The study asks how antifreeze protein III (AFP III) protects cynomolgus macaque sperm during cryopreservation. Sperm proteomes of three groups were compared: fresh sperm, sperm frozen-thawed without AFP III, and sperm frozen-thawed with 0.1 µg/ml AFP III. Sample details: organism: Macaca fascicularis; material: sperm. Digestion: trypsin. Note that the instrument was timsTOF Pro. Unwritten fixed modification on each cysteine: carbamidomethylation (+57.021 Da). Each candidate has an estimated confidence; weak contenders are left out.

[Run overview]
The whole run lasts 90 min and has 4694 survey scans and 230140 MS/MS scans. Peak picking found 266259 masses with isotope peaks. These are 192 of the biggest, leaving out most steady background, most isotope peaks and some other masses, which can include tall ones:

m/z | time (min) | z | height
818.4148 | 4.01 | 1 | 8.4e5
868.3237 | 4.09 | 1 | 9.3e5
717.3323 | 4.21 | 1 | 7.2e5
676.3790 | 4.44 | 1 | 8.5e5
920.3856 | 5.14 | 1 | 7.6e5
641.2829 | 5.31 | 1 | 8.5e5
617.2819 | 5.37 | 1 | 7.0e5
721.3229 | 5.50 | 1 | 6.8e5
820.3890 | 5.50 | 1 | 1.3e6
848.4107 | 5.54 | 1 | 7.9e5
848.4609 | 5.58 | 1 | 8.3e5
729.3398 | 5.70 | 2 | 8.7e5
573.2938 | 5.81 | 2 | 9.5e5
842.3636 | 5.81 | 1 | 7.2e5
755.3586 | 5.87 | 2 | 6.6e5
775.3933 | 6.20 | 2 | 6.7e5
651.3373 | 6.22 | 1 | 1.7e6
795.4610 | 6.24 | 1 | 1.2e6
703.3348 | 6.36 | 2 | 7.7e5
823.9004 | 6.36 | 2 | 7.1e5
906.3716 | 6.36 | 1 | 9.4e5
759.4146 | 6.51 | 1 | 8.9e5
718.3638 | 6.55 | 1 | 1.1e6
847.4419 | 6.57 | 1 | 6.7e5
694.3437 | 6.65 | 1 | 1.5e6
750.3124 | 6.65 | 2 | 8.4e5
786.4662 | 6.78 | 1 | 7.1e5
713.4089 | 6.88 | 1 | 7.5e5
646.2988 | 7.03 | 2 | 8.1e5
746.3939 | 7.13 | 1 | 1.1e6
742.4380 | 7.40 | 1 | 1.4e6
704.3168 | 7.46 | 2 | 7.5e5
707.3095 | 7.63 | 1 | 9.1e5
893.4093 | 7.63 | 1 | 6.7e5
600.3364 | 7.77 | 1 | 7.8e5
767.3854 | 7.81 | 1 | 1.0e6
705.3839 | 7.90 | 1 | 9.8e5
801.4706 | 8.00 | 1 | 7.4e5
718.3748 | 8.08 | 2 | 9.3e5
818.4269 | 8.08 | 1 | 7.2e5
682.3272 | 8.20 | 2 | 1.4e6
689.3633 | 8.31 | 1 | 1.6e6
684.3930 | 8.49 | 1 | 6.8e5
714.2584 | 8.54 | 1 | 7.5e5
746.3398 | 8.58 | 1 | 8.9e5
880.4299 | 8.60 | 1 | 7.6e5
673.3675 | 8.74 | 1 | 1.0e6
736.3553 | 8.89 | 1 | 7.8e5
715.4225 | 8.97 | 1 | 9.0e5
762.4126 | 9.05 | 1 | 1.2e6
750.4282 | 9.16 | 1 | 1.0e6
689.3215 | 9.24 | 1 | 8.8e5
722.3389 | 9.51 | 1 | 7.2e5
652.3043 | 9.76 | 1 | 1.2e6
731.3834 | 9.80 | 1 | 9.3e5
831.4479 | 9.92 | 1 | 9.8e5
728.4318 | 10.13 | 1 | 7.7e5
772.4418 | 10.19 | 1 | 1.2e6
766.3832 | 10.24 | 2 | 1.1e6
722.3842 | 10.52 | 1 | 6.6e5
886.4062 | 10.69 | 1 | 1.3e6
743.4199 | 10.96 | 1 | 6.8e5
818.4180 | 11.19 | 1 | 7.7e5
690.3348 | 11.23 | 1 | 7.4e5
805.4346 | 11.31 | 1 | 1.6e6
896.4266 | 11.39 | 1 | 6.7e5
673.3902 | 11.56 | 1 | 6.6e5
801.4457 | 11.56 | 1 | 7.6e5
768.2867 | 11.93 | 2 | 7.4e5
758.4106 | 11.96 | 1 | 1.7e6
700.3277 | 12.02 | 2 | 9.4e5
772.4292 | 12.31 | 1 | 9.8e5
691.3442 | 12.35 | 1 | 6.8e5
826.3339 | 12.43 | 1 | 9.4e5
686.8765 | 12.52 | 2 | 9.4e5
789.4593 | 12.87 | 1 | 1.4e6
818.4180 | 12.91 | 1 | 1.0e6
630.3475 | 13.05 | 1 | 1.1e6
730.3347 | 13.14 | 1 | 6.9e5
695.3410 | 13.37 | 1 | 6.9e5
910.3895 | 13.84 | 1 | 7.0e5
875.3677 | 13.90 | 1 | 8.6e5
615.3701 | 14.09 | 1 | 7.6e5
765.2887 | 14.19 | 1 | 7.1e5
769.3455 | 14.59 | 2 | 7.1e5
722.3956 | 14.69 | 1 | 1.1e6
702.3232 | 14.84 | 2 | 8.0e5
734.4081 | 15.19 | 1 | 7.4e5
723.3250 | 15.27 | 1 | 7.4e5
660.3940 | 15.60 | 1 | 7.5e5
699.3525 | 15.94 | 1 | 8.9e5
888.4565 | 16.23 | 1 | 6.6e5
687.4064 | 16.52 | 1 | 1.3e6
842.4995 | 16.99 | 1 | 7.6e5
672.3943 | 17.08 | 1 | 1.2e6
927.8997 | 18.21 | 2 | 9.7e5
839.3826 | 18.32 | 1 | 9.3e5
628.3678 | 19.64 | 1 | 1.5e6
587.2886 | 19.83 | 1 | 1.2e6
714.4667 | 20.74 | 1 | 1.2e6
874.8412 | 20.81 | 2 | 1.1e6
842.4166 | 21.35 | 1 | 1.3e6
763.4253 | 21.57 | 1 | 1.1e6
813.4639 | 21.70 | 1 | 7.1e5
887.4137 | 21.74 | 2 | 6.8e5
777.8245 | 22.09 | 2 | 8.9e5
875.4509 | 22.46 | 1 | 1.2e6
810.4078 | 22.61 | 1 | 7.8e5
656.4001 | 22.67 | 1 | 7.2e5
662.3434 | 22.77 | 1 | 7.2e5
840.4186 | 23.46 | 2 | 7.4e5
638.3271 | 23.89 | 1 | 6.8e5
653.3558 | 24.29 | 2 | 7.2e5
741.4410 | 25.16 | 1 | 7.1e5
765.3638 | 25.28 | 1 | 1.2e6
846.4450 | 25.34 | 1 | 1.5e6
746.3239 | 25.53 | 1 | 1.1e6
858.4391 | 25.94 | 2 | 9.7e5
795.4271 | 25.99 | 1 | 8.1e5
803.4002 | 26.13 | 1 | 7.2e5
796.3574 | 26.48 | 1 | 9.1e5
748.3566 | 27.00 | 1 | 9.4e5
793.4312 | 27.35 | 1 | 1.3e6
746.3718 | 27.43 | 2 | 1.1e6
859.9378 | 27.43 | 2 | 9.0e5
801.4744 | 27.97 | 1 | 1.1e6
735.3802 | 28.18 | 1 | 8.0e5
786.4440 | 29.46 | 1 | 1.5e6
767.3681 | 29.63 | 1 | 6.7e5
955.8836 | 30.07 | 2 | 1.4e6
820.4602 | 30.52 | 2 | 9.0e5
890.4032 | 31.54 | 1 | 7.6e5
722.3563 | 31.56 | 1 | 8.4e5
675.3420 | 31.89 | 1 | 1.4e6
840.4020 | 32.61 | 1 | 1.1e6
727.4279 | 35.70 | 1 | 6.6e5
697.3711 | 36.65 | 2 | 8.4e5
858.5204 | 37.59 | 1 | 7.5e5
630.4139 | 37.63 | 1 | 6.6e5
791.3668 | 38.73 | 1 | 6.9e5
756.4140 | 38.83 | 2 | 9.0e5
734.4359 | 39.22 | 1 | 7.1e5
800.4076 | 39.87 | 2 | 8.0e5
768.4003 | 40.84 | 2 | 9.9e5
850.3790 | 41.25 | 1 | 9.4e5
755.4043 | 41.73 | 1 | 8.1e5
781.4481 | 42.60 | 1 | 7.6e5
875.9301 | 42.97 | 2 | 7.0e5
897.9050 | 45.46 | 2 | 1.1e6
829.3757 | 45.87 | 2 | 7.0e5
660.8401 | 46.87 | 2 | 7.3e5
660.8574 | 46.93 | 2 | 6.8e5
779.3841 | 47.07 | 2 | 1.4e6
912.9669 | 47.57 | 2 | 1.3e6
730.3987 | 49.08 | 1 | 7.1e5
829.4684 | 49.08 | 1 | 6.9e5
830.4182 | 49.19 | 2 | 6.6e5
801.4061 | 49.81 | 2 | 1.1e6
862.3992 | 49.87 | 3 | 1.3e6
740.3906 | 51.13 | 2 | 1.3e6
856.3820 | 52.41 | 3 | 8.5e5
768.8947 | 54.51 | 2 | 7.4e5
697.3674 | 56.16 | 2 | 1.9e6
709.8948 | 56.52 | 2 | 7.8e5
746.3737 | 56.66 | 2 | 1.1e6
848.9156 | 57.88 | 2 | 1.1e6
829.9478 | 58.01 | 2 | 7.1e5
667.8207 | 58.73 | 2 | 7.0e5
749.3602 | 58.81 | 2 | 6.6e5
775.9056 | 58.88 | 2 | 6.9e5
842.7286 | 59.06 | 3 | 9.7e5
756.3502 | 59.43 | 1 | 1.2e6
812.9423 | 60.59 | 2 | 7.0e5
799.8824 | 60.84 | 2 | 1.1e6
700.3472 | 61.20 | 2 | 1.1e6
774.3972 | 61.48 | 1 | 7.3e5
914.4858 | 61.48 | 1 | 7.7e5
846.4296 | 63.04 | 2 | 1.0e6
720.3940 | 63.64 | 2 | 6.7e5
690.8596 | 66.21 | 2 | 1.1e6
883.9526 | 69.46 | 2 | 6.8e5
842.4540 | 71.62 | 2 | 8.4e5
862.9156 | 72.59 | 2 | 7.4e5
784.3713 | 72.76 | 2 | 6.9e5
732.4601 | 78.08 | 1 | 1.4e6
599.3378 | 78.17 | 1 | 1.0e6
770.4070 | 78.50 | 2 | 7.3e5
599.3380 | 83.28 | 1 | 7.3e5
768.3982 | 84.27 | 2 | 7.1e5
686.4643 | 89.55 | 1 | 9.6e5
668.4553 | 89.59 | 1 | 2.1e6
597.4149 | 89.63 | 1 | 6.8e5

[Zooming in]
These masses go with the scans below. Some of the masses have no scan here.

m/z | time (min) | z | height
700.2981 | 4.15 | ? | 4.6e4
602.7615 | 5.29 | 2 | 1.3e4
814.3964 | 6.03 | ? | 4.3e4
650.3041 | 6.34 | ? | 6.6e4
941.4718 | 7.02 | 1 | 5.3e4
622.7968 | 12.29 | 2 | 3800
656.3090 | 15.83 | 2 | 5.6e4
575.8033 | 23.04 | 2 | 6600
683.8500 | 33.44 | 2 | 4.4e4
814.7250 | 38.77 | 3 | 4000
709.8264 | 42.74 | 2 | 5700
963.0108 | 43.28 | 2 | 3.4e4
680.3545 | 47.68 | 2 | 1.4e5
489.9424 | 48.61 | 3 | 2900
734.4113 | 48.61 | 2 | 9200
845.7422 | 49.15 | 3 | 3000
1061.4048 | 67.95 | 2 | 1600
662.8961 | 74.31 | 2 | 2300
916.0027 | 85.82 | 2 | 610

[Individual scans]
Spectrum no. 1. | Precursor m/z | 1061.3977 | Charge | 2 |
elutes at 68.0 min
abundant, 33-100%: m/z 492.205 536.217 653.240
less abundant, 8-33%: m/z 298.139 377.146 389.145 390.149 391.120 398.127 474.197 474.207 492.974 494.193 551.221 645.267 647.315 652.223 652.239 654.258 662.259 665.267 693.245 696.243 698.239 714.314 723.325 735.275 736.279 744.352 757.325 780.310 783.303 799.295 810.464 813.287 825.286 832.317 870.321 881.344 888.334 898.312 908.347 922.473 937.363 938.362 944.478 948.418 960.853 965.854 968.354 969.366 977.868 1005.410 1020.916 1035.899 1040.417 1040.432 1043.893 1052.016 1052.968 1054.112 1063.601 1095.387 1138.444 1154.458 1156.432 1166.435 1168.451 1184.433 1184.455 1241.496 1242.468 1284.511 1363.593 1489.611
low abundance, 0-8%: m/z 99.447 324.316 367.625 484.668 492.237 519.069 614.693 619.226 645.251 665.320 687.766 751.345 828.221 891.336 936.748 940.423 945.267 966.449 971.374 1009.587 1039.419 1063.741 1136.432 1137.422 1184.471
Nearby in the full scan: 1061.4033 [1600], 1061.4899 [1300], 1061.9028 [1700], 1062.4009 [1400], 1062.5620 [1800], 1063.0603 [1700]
Marked peaks: 492.205: y5; 652.239: y6 +C; 780.310: y7 +Q; 881.344: y8 +T; 1184.455: y11 +TDS; 389.145: b3 +DCI; 536.217: b4 +F; 696.243: b5 +C; 825.286: b6 +E; 938.362: b7 +L; 1039.419: b8 +T; 1154.458: b9 +D; 1241.496: b10 +S; 377.146: y4-H2O; 474.197: y5-H2O; 1166.435: y11-H2O; 1136.432: b9-H2O
Top hit: DCIFCELTDSTQCPGTSM
Probability correct: 0.99

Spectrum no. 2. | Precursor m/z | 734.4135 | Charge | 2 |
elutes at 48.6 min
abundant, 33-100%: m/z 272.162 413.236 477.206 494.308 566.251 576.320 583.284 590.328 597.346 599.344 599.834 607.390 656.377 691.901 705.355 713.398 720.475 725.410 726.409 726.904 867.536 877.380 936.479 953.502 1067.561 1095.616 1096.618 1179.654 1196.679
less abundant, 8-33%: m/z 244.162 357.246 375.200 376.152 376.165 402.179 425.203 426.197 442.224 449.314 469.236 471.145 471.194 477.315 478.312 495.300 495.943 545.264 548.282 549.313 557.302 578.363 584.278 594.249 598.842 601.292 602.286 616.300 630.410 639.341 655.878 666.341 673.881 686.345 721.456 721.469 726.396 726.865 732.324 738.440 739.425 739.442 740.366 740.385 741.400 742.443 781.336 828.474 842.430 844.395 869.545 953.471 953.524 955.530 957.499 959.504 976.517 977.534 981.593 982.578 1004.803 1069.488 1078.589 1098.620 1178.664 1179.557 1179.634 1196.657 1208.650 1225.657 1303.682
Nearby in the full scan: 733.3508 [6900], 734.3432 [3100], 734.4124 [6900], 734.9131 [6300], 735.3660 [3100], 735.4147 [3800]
Marked peaks: 244.162: y2 +PK; 357.246: y3 +L; 494.308: y4 +H; 607.390: y5 +L; 720.475: y6 +L; 867.536: y7 +F; 981.593: y8 +N; 1095.616: y9 +N; 1196.679: y10 +T; 598.842: y10^2; 272.162: b3 +SAI; 601.292: b6 +TNN; 1078.589: y9-NH3; 1178.664: y10-H2O; 1179.654: y10-NH3; 590.328: y10-NH3^2; 469.236: b5-H2O; 583.284: b6-H2O; 584.278: b6-NH3; 957.499: b9-NH3; 725.410: p-H2O^2; 375.200: int NFL; 477.206: int TNNF; 477.315: int LLHL
Top hit: SAITNNFLLHLPK
Probability correct: 0.99

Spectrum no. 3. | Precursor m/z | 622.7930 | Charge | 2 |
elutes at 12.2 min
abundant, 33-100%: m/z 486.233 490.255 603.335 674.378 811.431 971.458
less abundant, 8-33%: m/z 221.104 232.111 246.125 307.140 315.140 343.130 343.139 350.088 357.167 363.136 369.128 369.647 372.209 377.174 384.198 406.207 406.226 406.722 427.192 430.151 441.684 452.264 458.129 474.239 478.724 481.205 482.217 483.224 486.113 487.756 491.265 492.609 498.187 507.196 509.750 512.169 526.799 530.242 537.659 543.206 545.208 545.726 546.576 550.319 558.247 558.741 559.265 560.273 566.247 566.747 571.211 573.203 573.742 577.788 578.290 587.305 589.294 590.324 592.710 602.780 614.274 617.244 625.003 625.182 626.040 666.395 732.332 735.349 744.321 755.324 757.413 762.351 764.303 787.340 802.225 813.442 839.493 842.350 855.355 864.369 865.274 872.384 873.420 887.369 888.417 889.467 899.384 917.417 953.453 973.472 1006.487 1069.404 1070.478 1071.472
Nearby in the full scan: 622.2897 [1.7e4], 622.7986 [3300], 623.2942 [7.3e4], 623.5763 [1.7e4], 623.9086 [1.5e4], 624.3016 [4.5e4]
Marked peaks: 490.255: y4; 603.335: y5 +I; 674.378: y6 +A; 811.431: y7 +H; 406.226: y7^2; 971.458: y8 +C; 486.233: y8^2; 566.247: y9^2 +C; 571.211: b4; 755.324: b6 +AI; 842.350: b7 +S; 1070.478: b9 +LD; 953.453: y8-H2O; 246.125: a2; 543.206: a4; 614.274: p-NH3^2; 369.128: int CHA; 1071.472: b9 M+1
Top hit: LCCHAISLDR
Probability correct: 0.99

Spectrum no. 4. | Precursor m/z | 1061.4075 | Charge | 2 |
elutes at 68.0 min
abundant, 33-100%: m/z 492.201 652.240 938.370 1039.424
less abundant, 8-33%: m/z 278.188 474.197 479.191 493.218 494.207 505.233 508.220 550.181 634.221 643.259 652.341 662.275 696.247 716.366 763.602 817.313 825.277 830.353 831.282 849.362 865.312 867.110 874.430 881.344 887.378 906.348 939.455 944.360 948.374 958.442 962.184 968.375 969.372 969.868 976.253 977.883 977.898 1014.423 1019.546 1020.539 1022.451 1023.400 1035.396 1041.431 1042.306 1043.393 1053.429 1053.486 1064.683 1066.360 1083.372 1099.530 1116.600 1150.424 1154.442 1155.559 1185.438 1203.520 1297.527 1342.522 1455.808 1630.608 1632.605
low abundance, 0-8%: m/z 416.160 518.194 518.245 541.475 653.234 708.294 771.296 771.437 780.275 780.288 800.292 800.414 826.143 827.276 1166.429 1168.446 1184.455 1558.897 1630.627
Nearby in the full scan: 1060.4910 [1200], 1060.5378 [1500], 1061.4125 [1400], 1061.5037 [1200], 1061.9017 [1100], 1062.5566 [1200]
Same precursor as scan 1 and at about the same time. Shared peaks include scan 1's b6, b7, b8, b9, y5, y6, y8 and y11.
Marked peaks: 492.201: y5; 652.240: y6 +C; 780.288: y7 +Q; 881.344: y8 +T; 968.375: y9 +S; 1184.455: y11 +TD; 1297.527: y12 +L; 696.247: b5; 825.277: b6 +E; 938.370: b7 +L; 1039.424: b8 +T; 1154.442: b9 +D; 1342.522: b11 +ST; 1630.627: b13 +QC; 474.197: y5-H2O; 634.221: y6-H2O; 1066.360: y10-NH3; 1166.429: y11-H2O; 518.194: b4-H2O; 416.160: int CPGT; 969.372: y9 M+1
Top hit: DCIFCELTDSTQCPGTSM
Probability correct: 0.99

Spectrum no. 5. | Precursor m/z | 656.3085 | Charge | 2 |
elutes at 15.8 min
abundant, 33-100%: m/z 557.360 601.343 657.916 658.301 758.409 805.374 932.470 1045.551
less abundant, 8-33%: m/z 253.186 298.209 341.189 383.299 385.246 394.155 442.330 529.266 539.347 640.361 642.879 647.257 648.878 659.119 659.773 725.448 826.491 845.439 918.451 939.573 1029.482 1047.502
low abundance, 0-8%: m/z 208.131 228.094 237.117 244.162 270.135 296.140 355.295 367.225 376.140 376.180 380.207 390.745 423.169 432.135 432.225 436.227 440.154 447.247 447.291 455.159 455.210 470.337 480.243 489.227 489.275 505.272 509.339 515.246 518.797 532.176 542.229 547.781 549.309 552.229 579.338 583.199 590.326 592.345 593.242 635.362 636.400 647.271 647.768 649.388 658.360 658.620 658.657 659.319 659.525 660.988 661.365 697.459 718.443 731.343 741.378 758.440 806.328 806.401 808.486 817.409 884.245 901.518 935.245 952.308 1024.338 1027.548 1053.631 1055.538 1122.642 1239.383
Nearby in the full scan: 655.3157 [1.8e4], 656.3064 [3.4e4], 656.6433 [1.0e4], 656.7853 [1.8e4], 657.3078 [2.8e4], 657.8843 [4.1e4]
Marked peaks: 341.189: y3 +HGK; 529.266: y5 +TS; 658.301: y6 +E; 805.374: y7 +F; 918.451: y8 +I; 1047.502: y9 +E; 394.155: b3 +TYE; 1029.482: y9-H2O; 515.246: y9-H2O^2; 489.227: b4-H2O; 237.117: a2
Top hit: TYEIFETSHGK
Probability correct: 0.90

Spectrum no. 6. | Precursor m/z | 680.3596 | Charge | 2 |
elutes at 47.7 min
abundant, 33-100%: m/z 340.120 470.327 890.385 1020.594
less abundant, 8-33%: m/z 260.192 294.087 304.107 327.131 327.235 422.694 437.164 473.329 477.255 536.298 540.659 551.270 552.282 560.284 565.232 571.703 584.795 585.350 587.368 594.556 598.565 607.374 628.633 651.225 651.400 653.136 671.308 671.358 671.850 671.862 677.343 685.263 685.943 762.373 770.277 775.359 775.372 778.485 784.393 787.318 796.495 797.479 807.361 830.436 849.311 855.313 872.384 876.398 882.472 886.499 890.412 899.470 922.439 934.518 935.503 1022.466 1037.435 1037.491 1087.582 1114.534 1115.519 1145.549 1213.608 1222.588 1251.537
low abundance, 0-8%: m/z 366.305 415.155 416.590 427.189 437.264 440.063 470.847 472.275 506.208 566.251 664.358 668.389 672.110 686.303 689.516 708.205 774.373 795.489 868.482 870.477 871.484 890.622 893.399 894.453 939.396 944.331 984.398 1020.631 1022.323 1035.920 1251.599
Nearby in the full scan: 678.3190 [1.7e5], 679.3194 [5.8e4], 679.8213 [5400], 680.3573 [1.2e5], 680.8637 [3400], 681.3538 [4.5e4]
Marked peaks: 260.192: y2 +LK; 470.327: y4 +PL; 585.350: y5 +D; 795.489: y7 +PI; 1020.594: y9 +PQ; 340.120: b3 +SDH; 565.232: b5 +PQ; 775.372: b7 +PI; 890.385: b8 +D; 1213.608: b11 +PLL; 872.384: b8-H2O; 671.358: p-H2O^2; 671.850: p-NH3^2; 536.298: int PIDPL; 671.862: p-H2O^2 M+1
Top hit: SDHPQPIDPLLK
Probability correct: 0.99

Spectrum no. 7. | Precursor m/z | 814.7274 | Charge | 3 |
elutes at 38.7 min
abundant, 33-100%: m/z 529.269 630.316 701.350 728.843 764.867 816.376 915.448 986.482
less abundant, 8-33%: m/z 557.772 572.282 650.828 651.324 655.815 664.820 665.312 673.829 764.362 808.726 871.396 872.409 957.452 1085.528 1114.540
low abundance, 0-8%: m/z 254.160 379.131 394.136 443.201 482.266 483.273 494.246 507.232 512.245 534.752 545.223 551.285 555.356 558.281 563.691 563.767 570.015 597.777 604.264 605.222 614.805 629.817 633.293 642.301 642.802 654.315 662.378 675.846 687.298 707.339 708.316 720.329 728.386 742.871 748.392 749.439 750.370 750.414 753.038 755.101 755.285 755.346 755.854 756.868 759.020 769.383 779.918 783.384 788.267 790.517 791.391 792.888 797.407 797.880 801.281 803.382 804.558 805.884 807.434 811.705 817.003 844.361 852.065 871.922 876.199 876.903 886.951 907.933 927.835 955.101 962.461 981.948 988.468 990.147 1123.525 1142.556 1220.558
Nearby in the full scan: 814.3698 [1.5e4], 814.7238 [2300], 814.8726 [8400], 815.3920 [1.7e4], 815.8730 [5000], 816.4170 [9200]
Marked peaks: 529.269: y4; 630.316: y5 +T; 701.350: y6 +A; 816.376: y7 +D; 915.448: y8 +V; 986.482: y9 +A; 1114.540: y10 +Q; 557.772: y10^2; 254.160: b2 +RP; 482.266: b4 +DL; 750.414: b6 +PK(carb); 807.434: b7 +G; 1085.528: b9 +YD; 1142.556: b10 +G; 664.820: b11^2 +W; 728.843: b12^2 +Q; 764.362: b13^2 +A; 871.396: b15^2 +VD; 957.452: b17^2 +AT; 512.245: y4-NH3; 642.301: y11-NH3^2; 534.752: b9-NH3^2; 655.815: b11-H2O^2; 720.329: b12-NH3^2; 755.346: b13-H2O^2; 755.854: b13-NH3^2; 808.726: p-H2O^3; 443.201: int GWQA; 604.264: int PK(carb)GYD; 642.802: y11-NH3^2 M+1; 764.867: b13^2 M+1
Top hit: RPDLPK(carb)GYDGWQAVDATPQER
Probability correct: 0.85

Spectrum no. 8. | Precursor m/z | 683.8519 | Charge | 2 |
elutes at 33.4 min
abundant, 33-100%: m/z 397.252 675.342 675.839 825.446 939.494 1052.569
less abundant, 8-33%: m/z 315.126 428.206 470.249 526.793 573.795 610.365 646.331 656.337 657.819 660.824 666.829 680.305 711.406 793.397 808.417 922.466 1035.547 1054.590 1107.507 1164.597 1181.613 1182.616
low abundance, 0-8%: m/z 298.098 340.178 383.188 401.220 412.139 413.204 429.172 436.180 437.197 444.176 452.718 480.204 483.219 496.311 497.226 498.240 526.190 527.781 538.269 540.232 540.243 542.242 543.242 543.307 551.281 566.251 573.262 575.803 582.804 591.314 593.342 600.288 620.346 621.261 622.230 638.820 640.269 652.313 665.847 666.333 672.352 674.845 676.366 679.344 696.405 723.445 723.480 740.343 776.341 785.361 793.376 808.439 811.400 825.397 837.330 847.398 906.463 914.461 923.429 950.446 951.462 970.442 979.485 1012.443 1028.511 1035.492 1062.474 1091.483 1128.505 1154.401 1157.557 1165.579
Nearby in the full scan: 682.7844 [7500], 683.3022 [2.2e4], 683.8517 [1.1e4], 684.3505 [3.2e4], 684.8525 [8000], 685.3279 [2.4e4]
Marked peaks: 397.252: y3 +HLK; 496.311: y4 +V; 610.365: y5 +N; 711.406: y6 +T; 825.446: y7 +N; 939.494: y8 +N; 470.249: y8^2; 1052.569: y9 +L; 526.793: y9^2; 1181.613: y10 +E; 591.314: y10^2; 315.126: b3 +GQE; 428.206: b4 +L; 542.242: b5 +N; 970.442: b9; 1107.507: b10 +H; 593.342: y5-NH3; 808.439: y7-NH3; 922.466: y8-NH3; 1035.547: y9-NH3; 1164.597: y10-NH3; 582.804: y10-NH3^2; 646.331: y11-H2O^2; 298.098: b3-NH3; 674.845: p-H2O^2; 675.342: p-NH3^2; 444.176: int NNTN; 675.839: p-NH3^2 M+1; 1182.616: y10 M+1
Top hit: GQELNNTNVHLK
Probability correct: 0.99

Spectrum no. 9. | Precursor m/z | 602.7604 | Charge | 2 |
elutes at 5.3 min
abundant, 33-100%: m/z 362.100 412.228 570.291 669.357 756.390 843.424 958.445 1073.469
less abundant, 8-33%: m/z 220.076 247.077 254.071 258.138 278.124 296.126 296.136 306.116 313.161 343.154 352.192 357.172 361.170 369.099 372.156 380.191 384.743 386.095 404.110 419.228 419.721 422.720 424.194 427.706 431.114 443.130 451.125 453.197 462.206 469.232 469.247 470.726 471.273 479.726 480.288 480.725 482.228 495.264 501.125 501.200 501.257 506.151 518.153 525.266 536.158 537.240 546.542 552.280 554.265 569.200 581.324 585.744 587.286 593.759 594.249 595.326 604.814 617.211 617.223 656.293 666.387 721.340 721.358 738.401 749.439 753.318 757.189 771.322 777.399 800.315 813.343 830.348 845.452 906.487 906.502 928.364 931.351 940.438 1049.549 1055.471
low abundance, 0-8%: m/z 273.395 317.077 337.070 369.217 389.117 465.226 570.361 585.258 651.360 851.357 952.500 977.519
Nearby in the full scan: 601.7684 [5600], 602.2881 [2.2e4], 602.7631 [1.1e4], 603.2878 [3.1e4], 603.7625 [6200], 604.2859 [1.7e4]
Marked peaks: 412.228: y3 +HQK; 469.247: y4 +G; 570.291: y5 +T; 669.357: y6 +V; 756.390: y7 +S; 843.424: y8 +S; 958.445: y9 +D; 479.726: y9^2; 1073.469: y10 +D; 537.240: y10^2; 247.077: b2 +MD; 362.100: b3 +D; 536.158: b5 +SS; 258.138: y2-NH3; 552.280: y5-H2O; 651.360: y6-H2O; 940.438: y9-H2O; 470.726: y9-H2O^2; 1055.471: y10-H2O; 431.114: b4-H2O; 518.153: b5-H2O; 617.223: b6-H2O; 593.759: p-H2O^2; 594.249: p-NH3^2
Top hit: MDDSSVTGHQK
Probability correct: 0.99

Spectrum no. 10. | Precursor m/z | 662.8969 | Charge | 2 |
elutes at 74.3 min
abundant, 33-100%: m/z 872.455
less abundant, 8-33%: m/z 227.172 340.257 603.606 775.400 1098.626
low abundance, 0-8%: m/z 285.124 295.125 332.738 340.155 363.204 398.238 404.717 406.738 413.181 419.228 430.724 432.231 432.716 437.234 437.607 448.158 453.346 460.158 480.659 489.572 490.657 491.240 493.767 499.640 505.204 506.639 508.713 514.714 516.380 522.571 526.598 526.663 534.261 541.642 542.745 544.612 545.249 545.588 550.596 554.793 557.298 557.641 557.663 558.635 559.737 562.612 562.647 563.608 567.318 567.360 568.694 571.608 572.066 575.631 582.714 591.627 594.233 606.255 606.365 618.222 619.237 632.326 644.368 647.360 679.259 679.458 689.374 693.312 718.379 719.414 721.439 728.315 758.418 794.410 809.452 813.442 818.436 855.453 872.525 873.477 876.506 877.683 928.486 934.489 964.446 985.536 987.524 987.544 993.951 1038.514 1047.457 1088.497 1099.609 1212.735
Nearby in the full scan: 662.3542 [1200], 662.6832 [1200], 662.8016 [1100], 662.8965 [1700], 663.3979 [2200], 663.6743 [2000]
Marked peaks: 872.455: y7; 985.536: y8 +I; 1098.626: y9 +L; 606.365: y10^2 +L; 227.172: b2 +LL; 340.257: b3 +L; 453.346: b4 +I
Top hit: LLLILRDPSER
Probability correct: 0.65

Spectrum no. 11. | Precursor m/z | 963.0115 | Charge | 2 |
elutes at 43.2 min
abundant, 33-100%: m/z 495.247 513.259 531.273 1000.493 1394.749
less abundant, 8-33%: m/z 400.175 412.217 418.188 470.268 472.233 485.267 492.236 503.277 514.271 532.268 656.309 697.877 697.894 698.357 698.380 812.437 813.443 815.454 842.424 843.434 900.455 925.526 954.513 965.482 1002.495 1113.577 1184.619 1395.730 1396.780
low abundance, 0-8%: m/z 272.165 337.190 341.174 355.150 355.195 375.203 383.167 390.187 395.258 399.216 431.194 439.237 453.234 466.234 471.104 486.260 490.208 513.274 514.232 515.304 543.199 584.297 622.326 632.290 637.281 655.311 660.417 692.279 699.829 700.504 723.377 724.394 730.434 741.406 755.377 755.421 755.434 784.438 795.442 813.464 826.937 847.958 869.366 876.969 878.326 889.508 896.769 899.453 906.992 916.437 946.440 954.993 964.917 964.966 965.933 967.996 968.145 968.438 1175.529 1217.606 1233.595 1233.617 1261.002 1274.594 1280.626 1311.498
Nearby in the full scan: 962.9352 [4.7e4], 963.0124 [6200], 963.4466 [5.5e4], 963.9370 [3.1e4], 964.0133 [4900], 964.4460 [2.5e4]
Marked peaks: 272.165: y2 +PR; 470.268: y4 +PT; 842.424: y8; 899.453: y9 +G; 1000.493: y10 +T; 1113.577: y11 +I; 1184.619: y12 +A; 1394.749: y14 +PL; 697.877: y14^2; 876.969: y18^2; 418.188: b5; 531.273: b6 +I; 741.406: b8 +PL; 812.437: b9 +A; 925.526: b10 +I; 492.236: y10-NH3^2; 584.297: y12-NH3^2; 400.175: b5-H2O; 513.259: b6-H2O; 355.195: int GSIP
Top hit: TATGSIPLAITGPSSTPTPR
Probability correct: 0.90
Likely interfering peptide: MLGETCADCGTILLQDK, 2+, precursor 962.93. Ions: 431.194: b4; 503.277: y4; 878.326: b8; 1233.595: y11

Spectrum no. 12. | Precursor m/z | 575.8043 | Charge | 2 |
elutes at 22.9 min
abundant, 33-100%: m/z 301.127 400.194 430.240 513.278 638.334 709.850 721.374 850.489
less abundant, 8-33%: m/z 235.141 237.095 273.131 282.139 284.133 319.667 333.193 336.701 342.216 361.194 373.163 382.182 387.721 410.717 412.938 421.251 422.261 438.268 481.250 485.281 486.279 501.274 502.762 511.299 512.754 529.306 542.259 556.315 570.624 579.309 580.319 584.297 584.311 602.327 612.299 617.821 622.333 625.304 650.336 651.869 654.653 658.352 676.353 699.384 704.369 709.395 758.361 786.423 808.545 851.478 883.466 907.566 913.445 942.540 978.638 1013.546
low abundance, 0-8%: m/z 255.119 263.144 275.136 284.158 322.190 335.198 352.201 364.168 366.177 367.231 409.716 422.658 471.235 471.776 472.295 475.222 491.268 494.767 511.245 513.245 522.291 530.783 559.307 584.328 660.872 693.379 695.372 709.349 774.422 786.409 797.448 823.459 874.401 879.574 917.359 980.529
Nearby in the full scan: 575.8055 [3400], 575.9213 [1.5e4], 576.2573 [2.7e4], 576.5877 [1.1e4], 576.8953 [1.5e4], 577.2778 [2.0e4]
Marked peaks: 333.193: y2 +WK; 430.240: y3 +P; 501.274: y4 +A; 638.334: y5 +H; 319.667: y5^2; 850.489: y7 +VI; 1013.546: y8 +Y; 301.127: b2 +HY; 400.194: b3 +V; 513.278: b4 +I; 650.336: b5 +H; 721.374: b6 +A; 361.194: b6^2; 409.716: b7^2 +P; 502.762: b8^2 +W; 382.182: b3-H2O; 273.131: a2; 485.281: a4; 693.379: a6; 421.251: int VIHA
Top hit: HYVIHAPWK
Probability correct: 0.99

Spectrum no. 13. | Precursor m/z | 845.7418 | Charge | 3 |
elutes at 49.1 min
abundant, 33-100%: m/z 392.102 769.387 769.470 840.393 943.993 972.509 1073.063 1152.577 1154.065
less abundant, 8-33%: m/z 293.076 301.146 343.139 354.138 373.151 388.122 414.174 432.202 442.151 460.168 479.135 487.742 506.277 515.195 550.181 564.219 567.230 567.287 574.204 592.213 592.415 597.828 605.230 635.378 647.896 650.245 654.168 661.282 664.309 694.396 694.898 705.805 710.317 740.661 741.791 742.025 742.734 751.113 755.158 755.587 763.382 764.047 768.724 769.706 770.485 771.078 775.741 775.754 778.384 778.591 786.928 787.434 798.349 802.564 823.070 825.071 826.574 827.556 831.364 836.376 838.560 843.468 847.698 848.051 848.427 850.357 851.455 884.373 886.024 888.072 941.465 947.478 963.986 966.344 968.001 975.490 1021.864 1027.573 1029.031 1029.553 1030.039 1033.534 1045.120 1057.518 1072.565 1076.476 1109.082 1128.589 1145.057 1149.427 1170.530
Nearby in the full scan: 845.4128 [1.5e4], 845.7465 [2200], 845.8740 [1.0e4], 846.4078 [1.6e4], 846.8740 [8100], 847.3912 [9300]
Marked peaks: 769.470: y7; 694.396: y13^2; 786.928: y15^2 +GQ; 943.993: y18^2 +GEQ; 972.509: y19^2 +G; 1029.031: y20^2 +L; 1072.565: y21^2 +S; 1152.577: y22^2 +C; 768.724: y22^3; 392.102: b3 +ACC; 479.135: b4 +S; 592.213: b5 +L; 963.986: y19-NH3^2; 574.204: b5-H2O; 564.219: a5; 694.898: y13^2 M+1; 787.434: y15^2 M+1
Top hit: ACCSLGGEQGQPVHIGDPELLGIK
Probability correct: 0.90

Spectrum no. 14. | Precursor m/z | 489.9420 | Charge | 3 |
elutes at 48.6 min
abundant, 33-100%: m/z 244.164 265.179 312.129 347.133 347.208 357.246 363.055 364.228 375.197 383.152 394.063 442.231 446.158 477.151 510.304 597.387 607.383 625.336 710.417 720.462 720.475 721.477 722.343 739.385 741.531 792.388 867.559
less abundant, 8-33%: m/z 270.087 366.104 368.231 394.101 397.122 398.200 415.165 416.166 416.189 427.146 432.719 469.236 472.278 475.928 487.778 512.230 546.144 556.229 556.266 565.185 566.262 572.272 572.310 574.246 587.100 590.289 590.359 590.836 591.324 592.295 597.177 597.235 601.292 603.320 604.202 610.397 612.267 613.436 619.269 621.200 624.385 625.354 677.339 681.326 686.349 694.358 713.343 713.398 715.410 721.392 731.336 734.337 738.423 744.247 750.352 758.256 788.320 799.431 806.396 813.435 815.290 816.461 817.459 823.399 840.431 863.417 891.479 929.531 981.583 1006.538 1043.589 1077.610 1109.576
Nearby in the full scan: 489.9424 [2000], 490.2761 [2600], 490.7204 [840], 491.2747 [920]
Same neutral mass as scan 2, at another charge and at about the same time. Shared peaks include scan 2's b6, y2, y3, y5, y6 and y8.
Marked peaks: 244.164: y2 +PK; 357.246: y3 +L; 607.383: y5 +LH; 720.475: y6 +L; 867.559: y7 +F; 981.583: y8 +N; 601.292: b6; 590.359: y5-NH3; 469.236: b5-H2O; 731.336: b7-NH3
Top hit: SAITNNFLLHLPK
Probability correct: 0.90

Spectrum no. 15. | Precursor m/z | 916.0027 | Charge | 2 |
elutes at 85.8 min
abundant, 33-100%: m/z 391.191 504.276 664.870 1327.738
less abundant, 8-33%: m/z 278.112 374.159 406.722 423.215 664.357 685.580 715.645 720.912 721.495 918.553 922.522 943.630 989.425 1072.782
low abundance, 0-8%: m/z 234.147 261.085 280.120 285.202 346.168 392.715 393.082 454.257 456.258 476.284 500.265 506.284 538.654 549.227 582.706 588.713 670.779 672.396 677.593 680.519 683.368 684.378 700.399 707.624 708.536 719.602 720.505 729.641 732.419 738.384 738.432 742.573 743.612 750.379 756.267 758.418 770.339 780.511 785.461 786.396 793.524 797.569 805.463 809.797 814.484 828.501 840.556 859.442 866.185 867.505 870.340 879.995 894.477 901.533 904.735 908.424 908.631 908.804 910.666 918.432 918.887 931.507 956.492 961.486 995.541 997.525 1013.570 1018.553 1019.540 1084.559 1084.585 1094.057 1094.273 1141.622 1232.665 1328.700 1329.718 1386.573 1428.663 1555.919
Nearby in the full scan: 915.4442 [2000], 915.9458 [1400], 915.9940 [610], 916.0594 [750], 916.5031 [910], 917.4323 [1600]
Marked peaks: 931.507: y8; 1018.553: y9 +S; 1327.738: y12 +PVL; 720.912: y13^2 +I; 278.112: b2 +YN; 391.191: b3 +I; 504.276: b4 +I; 700.399: b6 +PV; 261.085: b2-NH3; 683.368: b6-NH3; 997.525: b9-H2O; 476.284: a4
Top hit: YNIIPVLSDILQESVK
Probability correct: 0.45

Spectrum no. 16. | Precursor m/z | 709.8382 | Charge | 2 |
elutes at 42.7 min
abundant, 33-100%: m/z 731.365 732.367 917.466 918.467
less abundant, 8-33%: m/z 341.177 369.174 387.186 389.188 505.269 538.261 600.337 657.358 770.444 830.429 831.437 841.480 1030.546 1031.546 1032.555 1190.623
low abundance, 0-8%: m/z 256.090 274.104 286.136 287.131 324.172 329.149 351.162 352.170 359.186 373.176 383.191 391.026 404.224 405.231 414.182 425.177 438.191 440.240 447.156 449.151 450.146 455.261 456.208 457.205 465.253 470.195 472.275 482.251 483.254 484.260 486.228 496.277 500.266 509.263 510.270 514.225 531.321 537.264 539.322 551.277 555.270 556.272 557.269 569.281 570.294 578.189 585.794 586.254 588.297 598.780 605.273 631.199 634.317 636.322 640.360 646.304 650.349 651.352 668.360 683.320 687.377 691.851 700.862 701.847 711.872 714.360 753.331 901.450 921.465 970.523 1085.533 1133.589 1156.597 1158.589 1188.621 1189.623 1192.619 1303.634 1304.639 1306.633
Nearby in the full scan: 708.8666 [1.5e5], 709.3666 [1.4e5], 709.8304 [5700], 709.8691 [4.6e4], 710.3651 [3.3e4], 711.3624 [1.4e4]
Marked peaks: 531.321: y5; 600.337: y6 +S(-h2o); 657.358: y7 +G; 770.444: y8 +L; 841.480: y9 +A; 970.523: y10 +E; 1085.533: y11 +D; 1156.597: y12 +A; 449.151: b4; 578.189: b5 +E
Top hit: MMADEALGS(-h2o)GLVSR
Probability correct: 0.35

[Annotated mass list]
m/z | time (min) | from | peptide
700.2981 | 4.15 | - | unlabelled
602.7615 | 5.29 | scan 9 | MDDSSVTGHQK
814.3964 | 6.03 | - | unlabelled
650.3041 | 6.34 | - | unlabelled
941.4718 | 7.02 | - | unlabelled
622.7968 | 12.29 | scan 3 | LCCHAISLDR
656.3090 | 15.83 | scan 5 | TYEIFETSHGK
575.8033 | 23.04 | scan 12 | HYVIHAPWK
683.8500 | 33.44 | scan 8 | GQELNNTNVHLK
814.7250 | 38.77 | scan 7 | RPDLPK(carb)GYDGWQAVDATPQER
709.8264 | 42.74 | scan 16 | MMADEALGS(-h2o)GLVSR (only a guess)
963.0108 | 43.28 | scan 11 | TATGSIPLAITGPSSTPTPR
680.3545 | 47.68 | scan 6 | SDHPQPIDPLLK
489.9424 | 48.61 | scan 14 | SAITNNFLLHLPK
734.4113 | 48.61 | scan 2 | SAITNNFLLHLPK
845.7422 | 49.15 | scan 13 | ACCSLGGEQGQPVHIGDPELLGIK
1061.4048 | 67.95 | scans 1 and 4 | DCIFCELTDSTQCPGTSM
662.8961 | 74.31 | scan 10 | LLLILRDPSER (uncertain)
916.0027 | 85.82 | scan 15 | YNIIPVLSDILQESVK (only a guess)